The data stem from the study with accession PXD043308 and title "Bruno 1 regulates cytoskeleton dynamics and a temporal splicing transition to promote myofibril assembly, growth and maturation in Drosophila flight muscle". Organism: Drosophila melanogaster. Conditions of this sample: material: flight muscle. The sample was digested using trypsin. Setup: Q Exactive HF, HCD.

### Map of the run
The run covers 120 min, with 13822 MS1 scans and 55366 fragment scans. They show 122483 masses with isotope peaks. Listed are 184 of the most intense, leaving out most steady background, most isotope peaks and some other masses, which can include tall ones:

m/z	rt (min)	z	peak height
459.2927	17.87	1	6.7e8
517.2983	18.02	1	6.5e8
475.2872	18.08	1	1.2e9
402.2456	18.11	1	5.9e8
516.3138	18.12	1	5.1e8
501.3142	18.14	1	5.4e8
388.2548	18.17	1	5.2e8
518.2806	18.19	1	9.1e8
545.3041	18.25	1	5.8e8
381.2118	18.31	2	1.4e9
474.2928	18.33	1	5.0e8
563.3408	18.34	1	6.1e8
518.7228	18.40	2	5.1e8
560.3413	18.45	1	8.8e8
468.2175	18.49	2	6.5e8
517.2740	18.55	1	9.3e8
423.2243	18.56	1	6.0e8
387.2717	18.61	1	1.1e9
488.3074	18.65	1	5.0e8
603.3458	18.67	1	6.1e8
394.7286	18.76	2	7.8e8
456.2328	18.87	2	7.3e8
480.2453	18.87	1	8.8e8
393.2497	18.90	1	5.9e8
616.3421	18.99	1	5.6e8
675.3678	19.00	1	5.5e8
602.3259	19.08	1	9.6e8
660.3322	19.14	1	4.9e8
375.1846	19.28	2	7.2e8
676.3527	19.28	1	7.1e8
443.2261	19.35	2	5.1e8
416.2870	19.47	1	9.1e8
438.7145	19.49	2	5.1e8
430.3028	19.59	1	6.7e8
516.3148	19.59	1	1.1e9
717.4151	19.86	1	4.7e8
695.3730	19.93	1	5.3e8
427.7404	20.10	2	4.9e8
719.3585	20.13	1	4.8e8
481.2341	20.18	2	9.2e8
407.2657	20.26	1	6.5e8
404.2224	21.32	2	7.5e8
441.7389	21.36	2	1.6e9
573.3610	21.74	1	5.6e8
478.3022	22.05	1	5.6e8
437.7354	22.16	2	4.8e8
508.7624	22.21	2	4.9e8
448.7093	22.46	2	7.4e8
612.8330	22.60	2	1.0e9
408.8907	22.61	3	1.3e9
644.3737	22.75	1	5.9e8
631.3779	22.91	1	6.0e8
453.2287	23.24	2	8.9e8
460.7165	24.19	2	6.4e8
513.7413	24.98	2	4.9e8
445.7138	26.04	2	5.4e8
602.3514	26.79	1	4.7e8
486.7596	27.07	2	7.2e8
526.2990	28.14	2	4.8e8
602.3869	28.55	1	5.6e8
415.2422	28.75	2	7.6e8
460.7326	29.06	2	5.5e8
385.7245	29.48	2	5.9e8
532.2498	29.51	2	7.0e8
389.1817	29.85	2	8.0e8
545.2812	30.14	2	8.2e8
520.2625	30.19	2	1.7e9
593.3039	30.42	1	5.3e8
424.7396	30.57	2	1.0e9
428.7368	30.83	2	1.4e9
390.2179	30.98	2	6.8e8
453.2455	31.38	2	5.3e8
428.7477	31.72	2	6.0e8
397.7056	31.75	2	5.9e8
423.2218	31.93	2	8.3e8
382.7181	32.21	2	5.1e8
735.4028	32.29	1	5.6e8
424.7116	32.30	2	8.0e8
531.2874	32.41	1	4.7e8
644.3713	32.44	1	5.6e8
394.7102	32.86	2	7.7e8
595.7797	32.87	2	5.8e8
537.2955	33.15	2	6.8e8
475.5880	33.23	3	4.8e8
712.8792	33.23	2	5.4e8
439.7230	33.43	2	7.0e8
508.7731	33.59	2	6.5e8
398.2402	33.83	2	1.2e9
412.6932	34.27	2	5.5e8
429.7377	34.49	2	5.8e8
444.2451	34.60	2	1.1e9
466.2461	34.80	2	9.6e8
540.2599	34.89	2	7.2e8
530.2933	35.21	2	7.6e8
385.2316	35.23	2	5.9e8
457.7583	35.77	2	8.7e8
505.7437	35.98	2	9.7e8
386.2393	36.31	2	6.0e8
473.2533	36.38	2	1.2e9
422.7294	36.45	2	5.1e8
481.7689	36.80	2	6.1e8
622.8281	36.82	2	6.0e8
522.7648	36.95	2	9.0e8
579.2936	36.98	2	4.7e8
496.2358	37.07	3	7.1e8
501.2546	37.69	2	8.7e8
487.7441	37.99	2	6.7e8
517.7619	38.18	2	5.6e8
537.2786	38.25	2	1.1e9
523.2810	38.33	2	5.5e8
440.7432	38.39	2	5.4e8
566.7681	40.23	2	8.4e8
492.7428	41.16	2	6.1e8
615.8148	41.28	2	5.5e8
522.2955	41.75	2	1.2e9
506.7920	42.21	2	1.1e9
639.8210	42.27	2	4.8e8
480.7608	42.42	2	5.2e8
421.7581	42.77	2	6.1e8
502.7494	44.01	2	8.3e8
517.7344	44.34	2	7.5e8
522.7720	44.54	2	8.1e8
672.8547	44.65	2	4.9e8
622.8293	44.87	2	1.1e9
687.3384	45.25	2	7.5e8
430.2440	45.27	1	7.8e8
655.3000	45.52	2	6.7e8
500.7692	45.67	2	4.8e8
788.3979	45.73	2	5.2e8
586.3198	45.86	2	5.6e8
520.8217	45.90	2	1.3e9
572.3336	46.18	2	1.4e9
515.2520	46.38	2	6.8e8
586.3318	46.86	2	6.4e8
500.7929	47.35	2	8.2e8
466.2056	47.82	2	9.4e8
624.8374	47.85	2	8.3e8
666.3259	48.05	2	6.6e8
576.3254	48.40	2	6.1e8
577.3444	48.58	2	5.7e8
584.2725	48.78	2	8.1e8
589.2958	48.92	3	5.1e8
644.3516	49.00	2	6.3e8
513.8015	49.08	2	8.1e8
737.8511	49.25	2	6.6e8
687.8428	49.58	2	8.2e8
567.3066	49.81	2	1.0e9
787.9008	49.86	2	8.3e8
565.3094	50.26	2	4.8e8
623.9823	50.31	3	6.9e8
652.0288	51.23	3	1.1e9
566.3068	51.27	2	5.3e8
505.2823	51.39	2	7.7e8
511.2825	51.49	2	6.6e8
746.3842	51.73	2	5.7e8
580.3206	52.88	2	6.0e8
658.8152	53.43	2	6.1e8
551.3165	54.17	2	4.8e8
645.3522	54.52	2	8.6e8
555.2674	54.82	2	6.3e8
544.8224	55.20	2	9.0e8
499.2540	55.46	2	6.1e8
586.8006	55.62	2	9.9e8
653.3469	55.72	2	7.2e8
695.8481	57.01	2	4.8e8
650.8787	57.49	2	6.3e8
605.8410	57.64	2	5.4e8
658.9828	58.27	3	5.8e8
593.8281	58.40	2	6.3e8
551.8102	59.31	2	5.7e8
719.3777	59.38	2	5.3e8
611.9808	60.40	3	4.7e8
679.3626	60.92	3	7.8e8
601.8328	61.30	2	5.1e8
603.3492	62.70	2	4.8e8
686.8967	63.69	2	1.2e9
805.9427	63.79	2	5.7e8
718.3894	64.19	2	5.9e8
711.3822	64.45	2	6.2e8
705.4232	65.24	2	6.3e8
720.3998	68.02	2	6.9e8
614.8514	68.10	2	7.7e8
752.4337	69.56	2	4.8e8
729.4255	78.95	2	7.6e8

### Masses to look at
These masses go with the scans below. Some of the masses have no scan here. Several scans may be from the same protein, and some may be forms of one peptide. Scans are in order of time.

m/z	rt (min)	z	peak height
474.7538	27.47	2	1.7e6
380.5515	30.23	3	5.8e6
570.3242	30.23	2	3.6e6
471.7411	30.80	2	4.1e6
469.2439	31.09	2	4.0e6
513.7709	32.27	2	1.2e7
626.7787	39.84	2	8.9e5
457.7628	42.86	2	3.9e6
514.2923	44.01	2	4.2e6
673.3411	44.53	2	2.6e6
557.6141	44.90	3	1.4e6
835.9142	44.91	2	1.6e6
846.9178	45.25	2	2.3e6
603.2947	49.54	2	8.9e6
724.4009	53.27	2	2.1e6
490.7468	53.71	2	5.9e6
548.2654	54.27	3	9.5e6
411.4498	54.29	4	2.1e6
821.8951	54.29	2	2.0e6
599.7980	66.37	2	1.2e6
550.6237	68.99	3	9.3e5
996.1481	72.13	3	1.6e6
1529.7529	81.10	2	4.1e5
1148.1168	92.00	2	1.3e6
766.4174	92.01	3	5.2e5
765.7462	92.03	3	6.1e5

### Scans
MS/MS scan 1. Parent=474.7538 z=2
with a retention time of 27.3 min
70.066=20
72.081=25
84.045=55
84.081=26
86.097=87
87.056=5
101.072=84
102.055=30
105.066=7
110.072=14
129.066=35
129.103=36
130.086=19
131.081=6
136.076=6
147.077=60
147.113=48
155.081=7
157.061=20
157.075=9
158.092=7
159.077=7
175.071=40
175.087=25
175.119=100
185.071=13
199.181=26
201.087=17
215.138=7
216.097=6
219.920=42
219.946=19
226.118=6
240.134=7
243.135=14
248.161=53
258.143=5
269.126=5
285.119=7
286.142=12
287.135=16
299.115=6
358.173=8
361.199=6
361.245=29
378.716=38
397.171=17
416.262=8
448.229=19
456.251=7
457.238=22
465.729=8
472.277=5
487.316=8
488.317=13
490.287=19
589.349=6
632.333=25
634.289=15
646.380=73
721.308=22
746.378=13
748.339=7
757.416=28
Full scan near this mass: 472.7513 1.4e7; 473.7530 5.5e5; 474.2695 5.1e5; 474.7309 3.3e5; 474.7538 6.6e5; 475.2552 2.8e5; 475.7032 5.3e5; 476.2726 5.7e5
Peak identities:
  72.08 imm V
  84.05 imm E-H2O
  84.08 imm K-NH3
  86.10 imm L/I
  101.07 imm Q
  102.06 imm E
  129.10 y1-H2O
  130.09 y1-NH3
  147.08 a2
  147.11 y1
  157.06 b2-H2O
  175.07 b2
  248.16 y2
  285.12 b3-H2O
  286.14 int. GVE
  361.25 y3
  378.72 y7-H2O²⁺
  472.28 y4-H2O
  490.29 y4
  589.35 y5
  646.38 y6
  757.42 y7-NH3
Candidate: SSQGVEITK (confidence 0.99)

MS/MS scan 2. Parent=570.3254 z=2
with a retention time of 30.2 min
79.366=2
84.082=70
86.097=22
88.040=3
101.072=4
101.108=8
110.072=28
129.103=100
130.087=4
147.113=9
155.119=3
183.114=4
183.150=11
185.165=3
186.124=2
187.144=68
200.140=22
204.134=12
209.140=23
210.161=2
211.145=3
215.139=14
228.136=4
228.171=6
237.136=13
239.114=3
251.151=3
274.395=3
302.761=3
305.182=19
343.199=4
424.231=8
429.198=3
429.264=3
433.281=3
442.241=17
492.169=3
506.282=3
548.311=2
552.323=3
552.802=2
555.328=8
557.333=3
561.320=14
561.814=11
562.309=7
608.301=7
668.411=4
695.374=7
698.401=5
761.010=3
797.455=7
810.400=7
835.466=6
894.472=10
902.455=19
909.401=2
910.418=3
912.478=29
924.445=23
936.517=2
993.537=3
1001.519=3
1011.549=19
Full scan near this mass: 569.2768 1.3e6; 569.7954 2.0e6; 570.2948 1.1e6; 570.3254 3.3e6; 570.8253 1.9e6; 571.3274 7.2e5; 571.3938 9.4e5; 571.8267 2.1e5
Peak identities:
  84.08 imm K-NH3
  86.10 imm L/I
  88.04 imm D
  101.11 a1
  110.07 imm H
  129.10 y1-H2O
  130.09 y1-NH3
  147.11 y1
  186.12 y2-H2O
  204.13 y2
  210.16 b2-H2O
  211.15 b2-NH3
  228.17 b2
  305.18 y3
  343.20 b3
  424.23 y4-H2O
  442.24 y4
  506.28 y9²⁺
  555.33 y5
  561.32 parent-H2O²⁺
  561.81 parent-NH3²⁺
  668.41 y6
  698.40 b6
  797.46 y7
  835.47 b7
  894.47 y8-H2O
  912.48 y8
  936.52 b8
  993.54 b9
  1011.55 y9
Candidate: KVDELLHTGK (confidence 0.99)
Apparently also in the isolation window: TLNDFDASKK [z=2] - b2 215.14, y4 433.28, y6 695.37, y7 810.40, y8 924.45

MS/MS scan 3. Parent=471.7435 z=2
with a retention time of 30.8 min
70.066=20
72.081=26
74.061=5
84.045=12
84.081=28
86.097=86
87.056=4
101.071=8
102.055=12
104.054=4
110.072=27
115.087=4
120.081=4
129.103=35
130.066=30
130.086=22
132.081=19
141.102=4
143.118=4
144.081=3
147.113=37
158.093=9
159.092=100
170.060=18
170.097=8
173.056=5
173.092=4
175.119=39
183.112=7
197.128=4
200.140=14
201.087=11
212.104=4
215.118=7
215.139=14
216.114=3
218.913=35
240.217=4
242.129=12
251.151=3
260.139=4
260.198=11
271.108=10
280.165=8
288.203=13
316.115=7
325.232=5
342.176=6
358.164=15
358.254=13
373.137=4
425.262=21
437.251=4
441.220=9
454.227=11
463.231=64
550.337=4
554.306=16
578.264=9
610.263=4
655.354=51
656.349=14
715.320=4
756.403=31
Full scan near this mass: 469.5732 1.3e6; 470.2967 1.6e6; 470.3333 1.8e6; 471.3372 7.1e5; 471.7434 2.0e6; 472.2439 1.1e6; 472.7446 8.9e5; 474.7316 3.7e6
Peak identities:
  74.06 imm T
  84.05 imm E-H2O
  86.10 imm L/I
  102.06 imm E
  110.07 imm H
  158.09 y1-NH3
  159.09 imm W
  175.12 y1
  251.15 int. HI
  260.14 a2
  288.20 y2
  425.26 y3
  463.23 parent-NH3²⁺
  554.31 y4
  655.35 y5
  756.40 y6
Candidate: WTTEHIR (confidence 0.99)

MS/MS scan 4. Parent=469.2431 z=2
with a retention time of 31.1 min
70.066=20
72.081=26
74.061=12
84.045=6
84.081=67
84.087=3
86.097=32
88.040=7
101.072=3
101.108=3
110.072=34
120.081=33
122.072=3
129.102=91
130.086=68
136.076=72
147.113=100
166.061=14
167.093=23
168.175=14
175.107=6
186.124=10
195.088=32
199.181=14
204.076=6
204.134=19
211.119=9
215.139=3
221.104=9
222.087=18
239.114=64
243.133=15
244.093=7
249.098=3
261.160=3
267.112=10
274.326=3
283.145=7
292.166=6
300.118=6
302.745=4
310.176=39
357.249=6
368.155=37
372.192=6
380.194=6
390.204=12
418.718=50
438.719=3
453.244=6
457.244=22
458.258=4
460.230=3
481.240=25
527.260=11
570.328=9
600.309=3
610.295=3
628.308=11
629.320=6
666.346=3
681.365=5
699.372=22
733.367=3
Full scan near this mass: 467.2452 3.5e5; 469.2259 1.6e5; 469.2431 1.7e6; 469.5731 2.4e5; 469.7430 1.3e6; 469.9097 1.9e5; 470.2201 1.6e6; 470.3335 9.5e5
Peak identities:
  74.06 a1
  84.05 imm E-H2O
  84.08 imm K-NH3
  86.10 imm L/I
  101.11 imm K
  110.07 imm H
  120.08 imm F
  129.10 y1-H2O
  130.09 y1-NH3
  136.08 imm Y
  147.11 y1
  211.12 a2
  215.14 int. EI-CO
  221.10 b2-H2O
  239.11 b2
  243.13 int. EI
  261.16 int. IF
  292.17 y2-H2O
  310.18 y2
  368.16 b3
  372.19 int. EIF-H2O
  380.19 int. HEI
  390.20 int. EIF
  418.72 y6²⁺
  453.24 a4
  457.24 y3
  481.24 b4
  527.26 int. HEIF
  570.33 y4
  600.31 a5
  610.30 b5-H2O
  628.31 b5
  681.37 y5-H2O
  699.37 y5
Candidate: THEIFYK (confidence 0.99)

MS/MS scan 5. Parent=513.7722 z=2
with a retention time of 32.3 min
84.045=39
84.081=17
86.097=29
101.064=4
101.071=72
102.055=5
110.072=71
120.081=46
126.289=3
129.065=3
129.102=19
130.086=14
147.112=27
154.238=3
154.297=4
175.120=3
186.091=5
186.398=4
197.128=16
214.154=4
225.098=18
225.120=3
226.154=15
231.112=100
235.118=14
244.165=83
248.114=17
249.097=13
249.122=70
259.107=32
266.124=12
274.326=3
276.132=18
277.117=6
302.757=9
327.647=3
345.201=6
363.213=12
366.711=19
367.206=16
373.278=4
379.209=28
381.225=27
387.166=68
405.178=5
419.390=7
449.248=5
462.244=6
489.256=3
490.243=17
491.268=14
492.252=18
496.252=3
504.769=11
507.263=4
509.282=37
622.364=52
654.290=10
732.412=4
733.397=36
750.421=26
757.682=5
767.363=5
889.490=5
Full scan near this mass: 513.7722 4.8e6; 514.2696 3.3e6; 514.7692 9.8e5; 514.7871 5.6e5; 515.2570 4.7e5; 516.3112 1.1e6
Peak identities:
  84.05 imm E-H2O
  84.08 imm K-NH3
  86.10 imm L/I
  101.07 imm Q
  102.06 a1
  110.07 imm H
  120.08 imm F
  129.10 y1-H2O
  130.09 y1-NH3
  147.11 y1
  226.15 y2-H2O
  235.12 int. HP
  244.17 y2
  249.12 a2
  259.11 b2-H2O
  266.12 int. QH
  276.13 int. FQ
  277.12 b2
  363.21 y3-H2O
  367.21 y6-NH3²⁺
  379.21 int. IQH
  381.23 y3
  387.17 b3-H2O
  405.18 b3
  449.25 y7²⁺
  491.27 y4-H2O
  492.25 y4-NH3
  504.77 parent-H2O²⁺
  507.26 int. QIQH
  509.28 y4
  622.36 y5
  733.40 y6-NH3
  750.42 y6
Candidate: EFQIQHPK (confidence 0.99)

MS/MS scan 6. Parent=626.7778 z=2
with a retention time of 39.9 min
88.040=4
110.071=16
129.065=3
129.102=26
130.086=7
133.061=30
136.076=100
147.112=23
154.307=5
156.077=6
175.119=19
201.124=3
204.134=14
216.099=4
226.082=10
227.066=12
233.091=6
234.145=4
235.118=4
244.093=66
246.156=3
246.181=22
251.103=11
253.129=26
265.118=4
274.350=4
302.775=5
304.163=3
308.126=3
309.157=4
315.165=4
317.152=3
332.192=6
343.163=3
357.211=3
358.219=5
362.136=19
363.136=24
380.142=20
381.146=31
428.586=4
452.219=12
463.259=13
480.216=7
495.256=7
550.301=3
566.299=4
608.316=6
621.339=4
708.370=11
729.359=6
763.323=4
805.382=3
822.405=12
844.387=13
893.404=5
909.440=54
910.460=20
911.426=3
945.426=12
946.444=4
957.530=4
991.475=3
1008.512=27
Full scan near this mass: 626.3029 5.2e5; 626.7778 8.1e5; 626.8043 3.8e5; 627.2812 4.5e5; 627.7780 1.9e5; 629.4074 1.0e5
Peak identities:
  88.04 imm D
  129.10 y1-H2O
  130.09 y1-NH3
  136.08 imm Y
  147.11 y1
  204.13 y2
  308.13 b3
  315.17 y3-NH3
  332.19 y3
  495.26 y4
  566.30 y5
  729.36 y6
  844.39 y7
  945.43 y8
Candidate: SGYTDYAYQGK (confidence 0.99)
Apparently also in the isolation window: DQVSNSAFVER [z=2] - y1 175.12, b2 244.09, y2 304.16, b3 343.16, y4 550.30, y5 621.34, y6 708.37, y7 822.41, y8 909.44, y9 1008.51

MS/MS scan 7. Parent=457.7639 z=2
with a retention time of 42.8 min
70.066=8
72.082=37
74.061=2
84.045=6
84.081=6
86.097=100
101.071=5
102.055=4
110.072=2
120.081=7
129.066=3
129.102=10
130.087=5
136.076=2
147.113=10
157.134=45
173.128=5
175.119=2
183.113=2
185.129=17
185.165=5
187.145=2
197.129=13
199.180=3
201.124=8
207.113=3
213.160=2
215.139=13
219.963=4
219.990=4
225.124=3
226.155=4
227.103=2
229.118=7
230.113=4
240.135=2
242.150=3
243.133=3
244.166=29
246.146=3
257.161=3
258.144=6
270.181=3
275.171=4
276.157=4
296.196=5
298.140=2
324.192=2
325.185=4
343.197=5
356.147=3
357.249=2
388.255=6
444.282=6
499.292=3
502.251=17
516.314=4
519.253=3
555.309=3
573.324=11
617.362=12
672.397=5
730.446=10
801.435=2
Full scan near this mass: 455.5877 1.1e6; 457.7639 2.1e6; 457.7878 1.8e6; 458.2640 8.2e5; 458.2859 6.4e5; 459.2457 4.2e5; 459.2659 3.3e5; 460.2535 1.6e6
Peak identities:
  70.07 imm P
  72.08 imm V
  84.05 imm E-H2O
  84.08 imm K-NH3
  86.10 imm L/I
  102.06 imm E
  129.10 y1-H2O
  130.09 y1-NH3
  147.11 y1
  173.13 a2
  183.11 b2-H2O
  201.12 b2
  258.14 y2-H2O
  276.16 y2
  296.20 b3-H2O
  356.15 int. PEE
  502.25 y4
  801.44 y7
Candidate: ISLVPEEK (confidence 0.98)

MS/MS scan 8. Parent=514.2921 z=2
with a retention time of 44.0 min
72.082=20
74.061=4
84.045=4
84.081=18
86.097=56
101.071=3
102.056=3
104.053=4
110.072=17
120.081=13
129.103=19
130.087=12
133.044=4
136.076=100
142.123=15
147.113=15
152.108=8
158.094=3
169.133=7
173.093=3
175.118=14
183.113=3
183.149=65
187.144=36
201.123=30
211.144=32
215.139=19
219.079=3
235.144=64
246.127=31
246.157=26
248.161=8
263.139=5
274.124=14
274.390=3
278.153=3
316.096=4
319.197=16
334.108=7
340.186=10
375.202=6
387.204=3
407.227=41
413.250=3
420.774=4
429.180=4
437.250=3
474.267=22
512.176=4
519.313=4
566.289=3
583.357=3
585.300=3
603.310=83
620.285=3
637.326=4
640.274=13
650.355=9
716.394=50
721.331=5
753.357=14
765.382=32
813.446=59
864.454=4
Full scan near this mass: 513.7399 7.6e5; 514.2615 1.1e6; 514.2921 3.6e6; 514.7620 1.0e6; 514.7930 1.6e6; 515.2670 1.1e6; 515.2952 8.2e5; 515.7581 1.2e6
Peak identities:
  72.08 imm V
  74.06 imm T
  84.05 imm E-H2O
  86.10 imm L/I
  102.06 imm E
  158.09 y1-NH3
  175.12 y1
  187.14 a2
  215.14 b2
  246.16 y2
  340.19 int. PLE
  375.20 y3
  407.23 y7²⁺
  474.27 y4
  585.30 y5-H2O
  603.31 y5
  716.39 y6
  813.45 y7
Candidate: LTPLEVEAR (confidence 0.99)
Apparently also in the isolation window: YVDMSIATK [z=2] - y1 147.11, y2 248.16, b2 263.14, y3 319.20, y5 519.31, y6 650.36, y7 765.38, y8 864.45

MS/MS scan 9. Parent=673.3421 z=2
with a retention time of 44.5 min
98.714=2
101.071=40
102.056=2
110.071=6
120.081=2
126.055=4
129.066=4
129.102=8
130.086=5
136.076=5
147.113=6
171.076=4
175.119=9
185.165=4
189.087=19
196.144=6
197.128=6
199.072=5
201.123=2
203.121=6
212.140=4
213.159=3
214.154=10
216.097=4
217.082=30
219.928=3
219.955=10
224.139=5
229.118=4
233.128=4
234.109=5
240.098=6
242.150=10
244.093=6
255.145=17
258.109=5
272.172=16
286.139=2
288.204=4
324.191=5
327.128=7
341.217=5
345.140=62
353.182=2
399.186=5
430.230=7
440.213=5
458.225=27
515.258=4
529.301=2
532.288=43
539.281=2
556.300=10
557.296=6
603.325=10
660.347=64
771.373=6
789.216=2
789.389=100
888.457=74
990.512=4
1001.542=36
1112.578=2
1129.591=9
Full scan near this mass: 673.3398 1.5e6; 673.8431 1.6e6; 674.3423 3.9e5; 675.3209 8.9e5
Peak identities:
  101.07 imm Q
  102.06 imm E
  129.07 int. GA
  136.08 imm Y
  175.12 y1
  185.17 int. LV-CO
  189.09 a2
  199.07 b2-H2O
  201.12 int. VE-CO
  213.16 int. LV
  214.15 int. QL-CO
  217.08 b2
  229.12 int. VE
  240.10 int. EQ-H2O
  242.15 int. QL
  255.15 y2-NH3
  258.11 int. EQ
  272.17 y2
  286.14 int. VEG
  327.13 b3-H2O
  341.22 int. QLV
  345.14 b3
  430.23 a4
  440.21 b4-H2O
  458.23 b4
  515.26 y4-NH3
  529.30 a5
  532.29 y4
  539.28 b5-H2O
  556.30 y10-H2O²⁺
  557.30 b5
  603.33 y5
  660.35 y6
  771.37 y7-H2O
  789.39 y7
  888.46 y8
  1001.54 y9
  1112.58 y10-NH3
  1129.59 y10
Candidate: SEQLVEGAPYPR (confidence 0.99)

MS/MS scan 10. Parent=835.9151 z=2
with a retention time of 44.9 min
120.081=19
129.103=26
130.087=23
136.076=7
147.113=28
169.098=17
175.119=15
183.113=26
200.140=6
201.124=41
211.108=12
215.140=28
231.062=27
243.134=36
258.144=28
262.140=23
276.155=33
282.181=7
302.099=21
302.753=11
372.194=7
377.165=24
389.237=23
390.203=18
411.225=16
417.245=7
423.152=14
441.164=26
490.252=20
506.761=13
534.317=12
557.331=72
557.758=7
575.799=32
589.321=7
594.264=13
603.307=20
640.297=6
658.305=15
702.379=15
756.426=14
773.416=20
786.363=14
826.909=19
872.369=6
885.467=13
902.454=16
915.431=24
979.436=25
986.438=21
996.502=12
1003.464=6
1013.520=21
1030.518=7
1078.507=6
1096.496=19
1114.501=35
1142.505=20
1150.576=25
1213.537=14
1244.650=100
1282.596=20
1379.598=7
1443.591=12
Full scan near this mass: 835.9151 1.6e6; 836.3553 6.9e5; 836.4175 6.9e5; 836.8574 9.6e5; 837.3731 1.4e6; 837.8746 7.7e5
Peak identities:
  120.08 imm F
  129.10 y1-H2O
  130.09 y1-NH3
  147.11 y1
  169.10 int. PA
  215.14 a2
  243.13 b2
  258.14 y2-H2O
  276.16 y2
  282.18 int. PAI
  372.19 b3-H2O
  389.24 y3
  390.20 b3
  411.23 int. PAIE
  557.33 y5
  557.76 b9²⁺
  575.80 y10²⁺
  640.30 b5-H2O
  658.31 b5
  756.43 y7
  786.36 b6
  826.91 parent-H2O²⁺
  885.47 y8
  986.44 b8
  996.50 y9-NH3
  1013.52 y9
  1096.50 b9-H2O
  1114.50 b9
  1150.58 y10
  1282.60 b11
Candidate: ELFMHQEAQPAIEK (confidence 0.99)
Apparently also in the isolation window: EVDDAYDQM[Oxidation]VIDDK [z=2] - y2 262.14, y3 377.17, y4 490.25, y5 589.32, y8 979.44, y9 1142.51, y10 1213.54, y12 1443.59

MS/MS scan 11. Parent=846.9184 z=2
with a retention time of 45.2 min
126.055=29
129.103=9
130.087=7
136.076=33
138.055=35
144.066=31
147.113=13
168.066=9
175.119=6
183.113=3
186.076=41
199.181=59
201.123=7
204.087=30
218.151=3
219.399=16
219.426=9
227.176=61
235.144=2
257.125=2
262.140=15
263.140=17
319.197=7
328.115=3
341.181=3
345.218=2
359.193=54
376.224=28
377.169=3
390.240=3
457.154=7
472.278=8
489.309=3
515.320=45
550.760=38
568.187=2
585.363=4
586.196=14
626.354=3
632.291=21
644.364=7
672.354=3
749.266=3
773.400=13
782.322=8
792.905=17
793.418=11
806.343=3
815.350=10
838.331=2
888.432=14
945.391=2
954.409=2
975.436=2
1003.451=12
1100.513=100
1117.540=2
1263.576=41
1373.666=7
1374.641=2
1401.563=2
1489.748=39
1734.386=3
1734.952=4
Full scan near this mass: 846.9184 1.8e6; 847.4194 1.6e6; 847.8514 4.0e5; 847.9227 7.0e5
Peak identities:
  129.10 y1-H2O
  130.09 y1-NH3
  136.08 imm Y
  138.06 oxonium HexNAc fragment
  144.07 oxonium HexNAc fragment
  147.11 y1
  168.07 oxonium HexNAc-2H2O
  186.08 oxonium HexNAc-H2O
  199.18 a2
  201.12 y2-NH3
  204.09 oxonium HexNAc
  218.15 y2
  227.18 b2
  319.20 y3
  328.12 int. PDD
  390.24 b3
  457.15 int. PDDE
  515.32 y5
  550.76 y10²⁺
  586.20 int. PDDEE
  626.35 y6-H2O
  632.29 y11²⁺
  644.36 y6
  773.40 y7
  888.43 y8
  975.44 b8
  1003.45 y9
  1100.51 y10
  1263.58 y11
  1489.75 Y0
Candidate: IIYPDDEEPVT[Glycan:O-HexNAc1]AK (confidence 0.90)

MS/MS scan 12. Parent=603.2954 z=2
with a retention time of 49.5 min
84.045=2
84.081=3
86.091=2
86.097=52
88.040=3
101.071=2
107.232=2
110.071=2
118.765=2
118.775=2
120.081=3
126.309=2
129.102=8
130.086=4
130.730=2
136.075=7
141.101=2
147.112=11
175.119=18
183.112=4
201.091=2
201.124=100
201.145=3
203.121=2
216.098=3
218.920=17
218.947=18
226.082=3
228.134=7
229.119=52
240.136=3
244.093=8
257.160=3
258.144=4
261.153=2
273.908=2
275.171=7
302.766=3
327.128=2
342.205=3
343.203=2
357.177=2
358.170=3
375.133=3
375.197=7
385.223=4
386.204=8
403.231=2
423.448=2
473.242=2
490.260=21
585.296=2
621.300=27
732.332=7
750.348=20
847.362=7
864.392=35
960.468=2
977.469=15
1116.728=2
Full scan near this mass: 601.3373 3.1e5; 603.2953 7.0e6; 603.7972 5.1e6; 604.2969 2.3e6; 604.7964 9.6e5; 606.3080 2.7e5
Peak identities:
  84.05 imm E-H2O
  84.08 imm K-NH3
  86.10 imm L/I
  88.04 a1
  101.07 imm Q
  129.10 y1-H2O
  130.09 y1-NH3
  147.11 y1
  201.12 a2
  216.10 int. SQ
  226.08 int. NE-H2O
  228.13 int. LN
  229.12 b2
  244.09 int. NE
  257.16 y2-H2O
  258.14 y2-NH3
  275.17 y2
  342.21 b3
  357.18 int. LNE
  375.13 int. NEM
  386.20 y3-NH3
  403.23 y3
  473.24 y4-NH3
  490.26 y4
  585.30 b5
  621.30 y5
  732.33 y6-H2O
  750.35 y6
  847.36 y7-NH3
  864.39 y7
  977.47 y8
Candidate: DLLNEMSQQK (confidence 0.99)

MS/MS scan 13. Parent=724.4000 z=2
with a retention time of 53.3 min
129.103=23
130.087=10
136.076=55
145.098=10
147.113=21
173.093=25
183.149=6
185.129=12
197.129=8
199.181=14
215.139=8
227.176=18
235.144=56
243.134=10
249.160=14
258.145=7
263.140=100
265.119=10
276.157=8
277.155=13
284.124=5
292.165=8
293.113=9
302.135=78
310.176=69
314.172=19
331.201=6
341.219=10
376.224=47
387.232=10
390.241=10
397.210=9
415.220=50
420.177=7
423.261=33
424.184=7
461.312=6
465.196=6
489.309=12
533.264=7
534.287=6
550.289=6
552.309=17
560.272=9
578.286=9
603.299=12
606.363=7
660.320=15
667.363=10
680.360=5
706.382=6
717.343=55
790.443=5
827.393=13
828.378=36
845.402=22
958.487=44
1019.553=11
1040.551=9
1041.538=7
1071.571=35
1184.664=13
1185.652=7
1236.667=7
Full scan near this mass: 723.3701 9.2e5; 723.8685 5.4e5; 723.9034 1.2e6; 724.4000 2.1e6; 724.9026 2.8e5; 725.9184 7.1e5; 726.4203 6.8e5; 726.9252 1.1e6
Peak identities:
  129.10 y1-H2O
  130.09 y1-NH3
  136.08 imm Y
  147.11 y1
  199.18 int. IL-CO
  227.18 int. IL
  235.14 a2
  249.16 int. YI-CO
  258.15 y2-H2O
  263.14 b2
  276.16 y2
  277.16 int. YI
  376.22 b3
  390.24 int. YIL
  461.31 a4
  489.31 b4
  603.30 y5
  660.32 y6
  717.34 y7
  827.39 y8-H2O
  828.38 y8-NH3
  845.40 y8
  958.49 y9
  1071.57 y10
  1184.66 y11
Candidate: VYILLQGGPTEEK at M+1 (confidence 0.99)

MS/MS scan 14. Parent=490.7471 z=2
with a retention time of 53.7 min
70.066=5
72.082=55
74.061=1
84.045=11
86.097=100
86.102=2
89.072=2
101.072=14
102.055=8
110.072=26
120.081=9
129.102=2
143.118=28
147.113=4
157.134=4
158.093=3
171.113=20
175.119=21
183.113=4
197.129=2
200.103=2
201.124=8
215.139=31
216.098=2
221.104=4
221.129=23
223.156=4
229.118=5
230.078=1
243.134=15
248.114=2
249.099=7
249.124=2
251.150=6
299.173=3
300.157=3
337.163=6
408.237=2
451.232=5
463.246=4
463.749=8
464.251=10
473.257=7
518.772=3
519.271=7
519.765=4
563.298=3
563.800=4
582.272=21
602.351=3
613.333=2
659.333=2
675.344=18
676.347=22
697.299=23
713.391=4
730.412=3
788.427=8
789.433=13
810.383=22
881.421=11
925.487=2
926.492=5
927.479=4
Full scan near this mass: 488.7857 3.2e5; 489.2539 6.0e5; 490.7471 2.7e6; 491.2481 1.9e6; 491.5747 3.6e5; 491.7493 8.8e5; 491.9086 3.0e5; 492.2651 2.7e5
Peak identities:
  72.08 imm V
  84.05 imm E-H2O
  86.10 imm L/I
  102.06 imm E
  120.08 imm F
  143.12 a2
  158.09 y1-NH3
  171.11 b2
  175.12 y1
  201.12 int. LD-CO
  229.12 int. LD
  300.16 int. ALD
  451.23 y3
  582.27 y4
  697.30 y5
  810.38 y6
  881.42 y7
Candidate: VALDMFER (confidence 0.99)

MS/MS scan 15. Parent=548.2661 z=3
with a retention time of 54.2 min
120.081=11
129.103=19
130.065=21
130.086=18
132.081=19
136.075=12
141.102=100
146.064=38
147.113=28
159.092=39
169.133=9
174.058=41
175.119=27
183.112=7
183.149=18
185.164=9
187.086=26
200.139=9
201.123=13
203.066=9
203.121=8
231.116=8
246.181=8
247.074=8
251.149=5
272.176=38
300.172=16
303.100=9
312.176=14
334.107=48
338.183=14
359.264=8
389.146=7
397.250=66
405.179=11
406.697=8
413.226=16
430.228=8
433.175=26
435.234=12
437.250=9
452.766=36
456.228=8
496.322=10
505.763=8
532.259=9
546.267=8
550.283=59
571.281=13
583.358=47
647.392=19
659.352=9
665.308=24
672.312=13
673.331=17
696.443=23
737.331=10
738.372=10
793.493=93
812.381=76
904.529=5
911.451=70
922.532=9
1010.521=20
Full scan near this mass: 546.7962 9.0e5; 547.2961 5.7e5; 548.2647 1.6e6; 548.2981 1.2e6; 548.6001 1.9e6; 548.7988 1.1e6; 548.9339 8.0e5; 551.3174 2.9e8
Peak identities:
  120.08 imm F
  159.09 imm W
  175.12 y1
  272.18 a2
  300.17 b2
  312.18 y2
  334.11 int. SDM
  389.15 int. WSD
  406.70 y6²⁺
  413.23 y3
  433.18 int. SDMV
  456.23 y7²⁺
  505.76 y8²⁺
  550.28 y4
  571.28 y9²⁺
  665.31 y5
  672.31 y11²⁺
  812.38 y6
  911.45 y7
  1010.52 y8
Candidate: LWSDMVVFDHTHR (confidence 0.99)

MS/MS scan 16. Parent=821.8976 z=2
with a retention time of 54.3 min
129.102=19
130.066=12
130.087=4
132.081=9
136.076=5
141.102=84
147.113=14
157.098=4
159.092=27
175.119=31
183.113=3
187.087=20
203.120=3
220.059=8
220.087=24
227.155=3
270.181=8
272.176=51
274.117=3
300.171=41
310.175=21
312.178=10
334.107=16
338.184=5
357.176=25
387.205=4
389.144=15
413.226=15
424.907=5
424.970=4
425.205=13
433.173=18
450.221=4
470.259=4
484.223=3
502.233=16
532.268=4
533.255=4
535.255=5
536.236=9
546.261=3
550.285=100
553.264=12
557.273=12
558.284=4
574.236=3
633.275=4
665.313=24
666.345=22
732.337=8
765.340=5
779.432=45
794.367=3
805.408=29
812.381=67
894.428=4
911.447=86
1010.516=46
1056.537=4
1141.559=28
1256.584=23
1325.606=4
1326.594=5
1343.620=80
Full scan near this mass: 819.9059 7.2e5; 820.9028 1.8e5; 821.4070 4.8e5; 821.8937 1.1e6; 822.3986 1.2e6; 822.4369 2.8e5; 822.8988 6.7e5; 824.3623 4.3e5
Same neutral mass as scan 15, at another charge and at about the same time. Shared peaks include scan 15's y1, y2, y3, y4, y5, y6, y7 and y8.
Peak identities:
  159.09 imm W
  175.12 y1
  272.18 a2
  274.12 int. WS
  300.17 b2
  312.18 y2
  334.11 int. SDM
  387.21 b3
  389.14 int. WSD
  413.23 y3
  433.17 int. SDMV
  484.22 b4-H2O
  502.23 b4
  533.26 y4-NH3
  550.29 y4
  633.28 b5
  665.31 y5
  732.34 b6
  794.37 y6-H2O
  812.38 y6
  894.43 y7-NH3
  911.45 y7
  1010.52 y8
  1141.56 y9
  1256.58 y10
  1325.61 y11-H2O
  1326.59 y11-NH3
  1343.62 y11
Candidate: LWSDMVVFDHTHR (confidence 0.99)

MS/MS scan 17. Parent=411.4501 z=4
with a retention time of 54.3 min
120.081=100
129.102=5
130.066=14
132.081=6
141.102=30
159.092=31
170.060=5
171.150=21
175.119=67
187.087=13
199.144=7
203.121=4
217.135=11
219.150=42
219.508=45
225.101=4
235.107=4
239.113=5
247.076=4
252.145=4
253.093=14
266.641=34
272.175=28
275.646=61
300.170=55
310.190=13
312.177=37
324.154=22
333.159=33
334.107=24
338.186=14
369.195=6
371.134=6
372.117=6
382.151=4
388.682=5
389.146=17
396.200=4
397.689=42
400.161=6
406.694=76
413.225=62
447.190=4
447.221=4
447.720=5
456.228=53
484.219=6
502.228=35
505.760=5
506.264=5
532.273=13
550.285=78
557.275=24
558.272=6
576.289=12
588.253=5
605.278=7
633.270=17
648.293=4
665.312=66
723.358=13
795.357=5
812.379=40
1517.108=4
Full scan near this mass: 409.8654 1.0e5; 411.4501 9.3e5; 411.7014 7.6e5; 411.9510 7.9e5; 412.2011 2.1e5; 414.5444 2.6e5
Same neutral mass as scan 15, at another charge and at about the same time. Shared peaks include that scan's y2, y3, y4, y5, y6, y6²⁺, y7²⁺ and y8²⁺.
Peak identities:
  120.08 imm F
  159.09 imm W
  171.15 int. VV-CO
  175.12 y1
  199.14 int. VV
  239.11 int. HT
  247.08 int. DM
  253.09 int. DH
  266.64 y4-H2O²⁺
  272.18 a2
  275.65 y4²⁺
  300.17 b2
  312.18 y2
  324.15 y5-H2O²⁺
  333.16 y5²⁺
  334.11 int. SDM
  369.20 b3-H2O
  371.13 int. WSD-H2O
  389.15 int. WSD
  396.20 y3-NH3
  397.69 y6-H2O²⁺
  400.16 int. FDH
  406.69 y6²⁺
  413.23 y3
  447.22 y7-H2O²⁺
  456.23 y7²⁺
  484.22 b4-H2O
  502.23 b4
  505.76 y8²⁺
  506.26 y8²⁺ 13C
  532.27 y4-H2O
  550.29 y4
  605.28 a5
  633.27 b5
  665.31 y5
  795.36 y6-NH3
  812.38 y6
Candidate: LWSDMVVFDHTHR (confidence 0.99)

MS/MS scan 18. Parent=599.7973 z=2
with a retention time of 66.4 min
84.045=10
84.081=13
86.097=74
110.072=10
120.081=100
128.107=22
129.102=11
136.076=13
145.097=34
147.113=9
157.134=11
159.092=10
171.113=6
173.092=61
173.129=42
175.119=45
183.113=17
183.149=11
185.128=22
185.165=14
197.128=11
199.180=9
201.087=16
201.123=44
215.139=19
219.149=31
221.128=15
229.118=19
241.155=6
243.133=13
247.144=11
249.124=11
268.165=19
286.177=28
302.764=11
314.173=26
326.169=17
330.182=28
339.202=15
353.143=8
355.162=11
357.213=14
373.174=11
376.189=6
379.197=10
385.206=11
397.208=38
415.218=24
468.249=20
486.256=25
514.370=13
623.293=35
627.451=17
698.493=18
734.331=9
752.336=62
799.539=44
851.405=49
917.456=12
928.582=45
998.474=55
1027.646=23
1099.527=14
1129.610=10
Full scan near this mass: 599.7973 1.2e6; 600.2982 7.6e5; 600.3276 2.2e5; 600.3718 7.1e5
Peak identities:
  84.05 imm E-H2O
  120.08 imm F
  159.09 imm W
  173.13 a2
  175.12 y1
  183.11 b2-H2O
  201.12 b2
  330.18 b3-H2O
  376.19 int. FVE
  623.29 y4
  734.33 y5-H2O
  752.34 y5
  851.41 y6
  998.47 y7
  1099.53 y8
Candidate: VTFVEFWDR (confidence 0.99)
Apparently also in the isolation window: TAVETAILLLR [z=2] - b2 173.09, y4 514.37, y5 627.45, y6 698.49, y7 799.54, y8 928.58, y9 1027.65

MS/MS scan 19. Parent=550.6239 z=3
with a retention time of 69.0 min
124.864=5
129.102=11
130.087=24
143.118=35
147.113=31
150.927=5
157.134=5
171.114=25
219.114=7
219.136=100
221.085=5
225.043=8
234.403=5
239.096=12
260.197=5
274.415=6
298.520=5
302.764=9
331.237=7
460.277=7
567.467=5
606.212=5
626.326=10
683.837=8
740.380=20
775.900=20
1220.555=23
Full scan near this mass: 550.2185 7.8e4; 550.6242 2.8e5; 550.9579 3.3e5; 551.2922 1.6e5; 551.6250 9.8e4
Peak identities:
  129.10 y1-H2O
  130.09 y1-NH3
  143.12 a2
  147.11 y1
  171.11 b2
  260.20 y2
  331.24 y3
  460.28 y4
  626.33 y10²⁺
  683.84 y11²⁺
  740.38 y12²⁺
  775.90 y13²⁺
Candidate: VALDMFERVEEAIK (confidence 0.99)

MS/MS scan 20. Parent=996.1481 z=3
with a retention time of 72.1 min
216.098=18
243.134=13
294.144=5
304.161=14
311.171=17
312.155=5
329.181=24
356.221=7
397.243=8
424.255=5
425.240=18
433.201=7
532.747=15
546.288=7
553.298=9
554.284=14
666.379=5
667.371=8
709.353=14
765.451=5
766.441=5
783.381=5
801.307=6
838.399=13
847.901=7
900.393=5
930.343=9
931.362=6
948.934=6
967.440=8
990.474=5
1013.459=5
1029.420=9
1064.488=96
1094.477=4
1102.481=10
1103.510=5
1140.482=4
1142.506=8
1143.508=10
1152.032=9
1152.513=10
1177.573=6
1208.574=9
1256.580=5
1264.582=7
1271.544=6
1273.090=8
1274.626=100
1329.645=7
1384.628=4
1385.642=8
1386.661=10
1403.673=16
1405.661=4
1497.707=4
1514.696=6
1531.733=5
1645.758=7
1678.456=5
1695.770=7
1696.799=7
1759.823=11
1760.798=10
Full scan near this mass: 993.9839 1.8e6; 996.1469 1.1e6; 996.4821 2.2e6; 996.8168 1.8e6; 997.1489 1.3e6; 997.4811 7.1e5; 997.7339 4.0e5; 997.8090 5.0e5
Peak identities:
  216.10 b2
  243.13 int. LE
  304.16 y2
  311.17 b3-H2O
  312.16 b3-NH3
  329.18 b3
  356.22 int. LLE
  424.26 b4-H2O
  425.24 b4-NH3
  433.20 y3
  532.75 y8²⁺
  546.29 y4
  553.30 b5-H2O
  554.28 b5-NH3
  666.38 b6-H2O
  667.37 b6-NH3
  709.35 y5
  765.45 b7-H2O
  766.44 b7-NH3
  783.38 b13-H2O²⁺
  838.40 y6
  847.90 b14-H2O²⁺
  948.93 y15²⁺
  967.44 y7
  990.47 parent-NH3³⁺
  1013.46 y16-H2O²⁺
  1064.49 y8
  1102.48 y17²⁺
  1143.51 y18-NH3²⁺
  1152.03 y18²⁺
  1177.57 y9
  1208.57 y19²⁺
  1264.58 y20-NH3²⁺
  1273.09 y20²⁺
  1274.63 y10
  1329.65 y21²⁺
  1385.64 y11-H2O
  1386.66 y11-NH3
  1403.67 y11
  1514.70 y12-NH3
  1531.73 y12
  1645.76 y13
  1695.77 b14-NH3
  1759.82 y14
Candidate: QSLLELVC[Carbamidomethyl]FHNNQEPIPEEYIEER (confidence 0.99)

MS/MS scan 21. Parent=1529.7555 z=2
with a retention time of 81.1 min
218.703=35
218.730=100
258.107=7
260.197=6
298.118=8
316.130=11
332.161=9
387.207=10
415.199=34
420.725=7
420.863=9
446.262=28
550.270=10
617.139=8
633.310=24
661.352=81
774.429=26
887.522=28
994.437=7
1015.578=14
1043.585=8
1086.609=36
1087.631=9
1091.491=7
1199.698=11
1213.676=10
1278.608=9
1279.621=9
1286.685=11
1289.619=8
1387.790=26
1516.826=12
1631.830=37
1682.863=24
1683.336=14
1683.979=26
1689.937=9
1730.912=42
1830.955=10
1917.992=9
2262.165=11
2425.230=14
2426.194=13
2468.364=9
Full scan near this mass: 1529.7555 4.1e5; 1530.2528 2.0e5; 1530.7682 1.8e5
Peak identities:
  260.20 y2
  316.13 int. PSM
  415.20 int. PSMV
  446.26 y4
  633.31 b6
  661.35 y6
  774.43 y7
  887.52 y8
  1015.58 y9
  1086.61 y10
  1199.70 y11
  1387.79 y13
  1516.83 y14
  1631.83 y15
  1730.91 y16
  2262.17 y21
  2425.23 y22
Candidate: FAPSMVYTEDSVVDETSLAQLISQGELK at M+1 (confidence 0.99)

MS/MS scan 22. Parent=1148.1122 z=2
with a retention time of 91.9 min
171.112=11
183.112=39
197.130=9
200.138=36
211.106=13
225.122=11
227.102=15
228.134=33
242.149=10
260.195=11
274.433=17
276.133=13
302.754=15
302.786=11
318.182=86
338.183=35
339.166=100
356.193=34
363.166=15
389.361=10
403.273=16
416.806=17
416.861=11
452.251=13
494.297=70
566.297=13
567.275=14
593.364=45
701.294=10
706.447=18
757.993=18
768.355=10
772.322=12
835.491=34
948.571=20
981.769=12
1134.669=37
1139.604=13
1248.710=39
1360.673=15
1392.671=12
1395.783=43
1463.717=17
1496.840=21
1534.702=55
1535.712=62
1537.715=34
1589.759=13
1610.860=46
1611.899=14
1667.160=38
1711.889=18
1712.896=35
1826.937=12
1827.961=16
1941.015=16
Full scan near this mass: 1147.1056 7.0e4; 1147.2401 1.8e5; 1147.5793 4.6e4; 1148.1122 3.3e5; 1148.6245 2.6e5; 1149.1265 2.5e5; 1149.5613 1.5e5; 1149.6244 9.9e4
Peak identities:
  200.14 a2
  211.11 b2-NH3
  228.13 b2
  242.15 int. QL
  260.20 y2
  338.18 b3-H2O
  339.17 b3-NH3
  356.19 b3
  363.17 int. NTF
  452.25 b4-NH3
  494.30 y4
  566.30 b5-H2O
  567.28 b5-NH3
  593.36 y5
  706.45 y6
  835.49 y7
  948.57 y8
  1134.67 y10
  1139.60 parent-NH3²⁺
  1248.71 y11
  1395.78 y12
  1496.84 y13
  1589.76 b14
  1610.86 y14
  1826.94 y16
Candidate: QVQLDTNTFNSVIEIVSFLK (confidence 0.99)

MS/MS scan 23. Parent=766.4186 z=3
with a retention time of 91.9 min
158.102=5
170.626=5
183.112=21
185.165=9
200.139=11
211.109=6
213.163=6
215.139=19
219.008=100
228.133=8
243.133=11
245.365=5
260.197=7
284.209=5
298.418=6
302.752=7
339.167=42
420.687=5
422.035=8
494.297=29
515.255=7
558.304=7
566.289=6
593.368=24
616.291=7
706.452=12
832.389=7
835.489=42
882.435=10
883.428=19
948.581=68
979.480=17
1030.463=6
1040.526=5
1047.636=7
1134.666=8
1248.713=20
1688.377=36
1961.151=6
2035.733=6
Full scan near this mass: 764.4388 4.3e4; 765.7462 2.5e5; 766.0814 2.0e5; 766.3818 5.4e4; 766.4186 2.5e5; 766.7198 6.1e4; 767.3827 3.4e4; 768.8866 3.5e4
Peak identities:
  200.14 a2
  211.11 b2-NH3
  215.14 int. IE-CO
  228.13 b2
  243.13 int. IE
  260.20 y2
  339.17 b3-NH3
  494.30 y4
  566.29 b5-H2O
  593.37 y5
  706.45 y6
  835.49 y7
  882.44 b8-H2O
  883.43 b8-NH3
  948.58 y8
  1047.64 y9
  1134.67 y10
  1248.71 y11
Candidate: QVQLDTNTFNSVIEIVSFLK at M+2 (confidence 0.99)

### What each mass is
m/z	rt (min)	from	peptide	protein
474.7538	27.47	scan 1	SSQGVEITK	IP16948p (A1A6R8)
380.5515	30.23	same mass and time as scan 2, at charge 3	KVDELLHTGK	Ptcd3
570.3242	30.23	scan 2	KVDELLHTGK	Ptcd3
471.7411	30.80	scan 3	WTTEHIR	if
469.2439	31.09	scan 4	THEIFYK	if
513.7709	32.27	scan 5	EFQIQHPK	Ptcd3
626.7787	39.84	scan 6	SGYTDYAYQGK	Tsp42Ea
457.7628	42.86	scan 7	ISLVPEEK	if
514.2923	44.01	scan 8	LTPLEVEAR	if
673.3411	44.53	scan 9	SEQLVEGAPYPR	if
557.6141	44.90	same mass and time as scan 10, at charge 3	ELFMHQEAQPAIEK	Ptcd3
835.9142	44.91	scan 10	ELFMHQEAQPAIEK	Ptcd3
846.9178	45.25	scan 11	IIYPDDEEPVT[Glycan:O-HexNAc1]AK	IP16948p (A1A6R8)
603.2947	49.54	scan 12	DLLNEMSQQK	Ptcd3
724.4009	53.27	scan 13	VYILLQGGPTEEK at M+1	if
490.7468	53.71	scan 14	VALDMFER	Ptcd3
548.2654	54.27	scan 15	LWSDMVVFDHTHR	Ptcd3
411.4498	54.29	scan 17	LWSDMVVFDHTHR	Ptcd3
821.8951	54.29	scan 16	LWSDMVVFDHTHR	Ptcd3
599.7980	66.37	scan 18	VTFVEFWDR	Tsp42Ea
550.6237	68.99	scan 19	VALDMFERVEEAIK	Ptcd3
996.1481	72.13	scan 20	QSLLELVC[Carbamidomethyl]FHNNQEPIPEEYIEER	Ptcd3
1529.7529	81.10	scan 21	FAPSMVYTEDSVVDETSLAQLISQGELK at M+1	Ptcd3
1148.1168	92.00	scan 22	QVQLDTNTFNSVIEIVSFLK	Ptcd3
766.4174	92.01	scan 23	QVQLDTNTFNSVIEIVSFLK at M+2	Ptcd3
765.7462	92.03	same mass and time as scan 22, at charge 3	QVQLDTNTFNSVIEIVSFLK	Ptcd3

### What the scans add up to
- Scans 1 and 11: 2 peptides of IP16948p (A1A6R8). These scans cover residues 56-64 and 112-124 of its 196 residues.
- Scans 2, 5, 10, 12, 14, 15, 16, 17, 19, 20, 21, 22 and 23: 10 peptides of Small ribosomal subunit protein mS39 (Ptcd3, A1Z9A8). These scans cover residues 106-147, 169-192, 256-275, 287-296, 372-379, 403-412, 481-493 and 526-539 of its 652 residues.
- Scans 3, 4, 7, 8, 9 and 13: 6 peptides of Integrin alpha-PS2 (if, P12080). These scans cover residues 371-383, 385-391, 453-464, 611-619, 762-769 and 1324-1330 of its 1396 residues.
- Scans 6 and 18: 2 peptides of Tetraspanin (Tsp42Ea, Q7K1I4). These scans cover residues 145-155 and 179-187 of its 226 residues.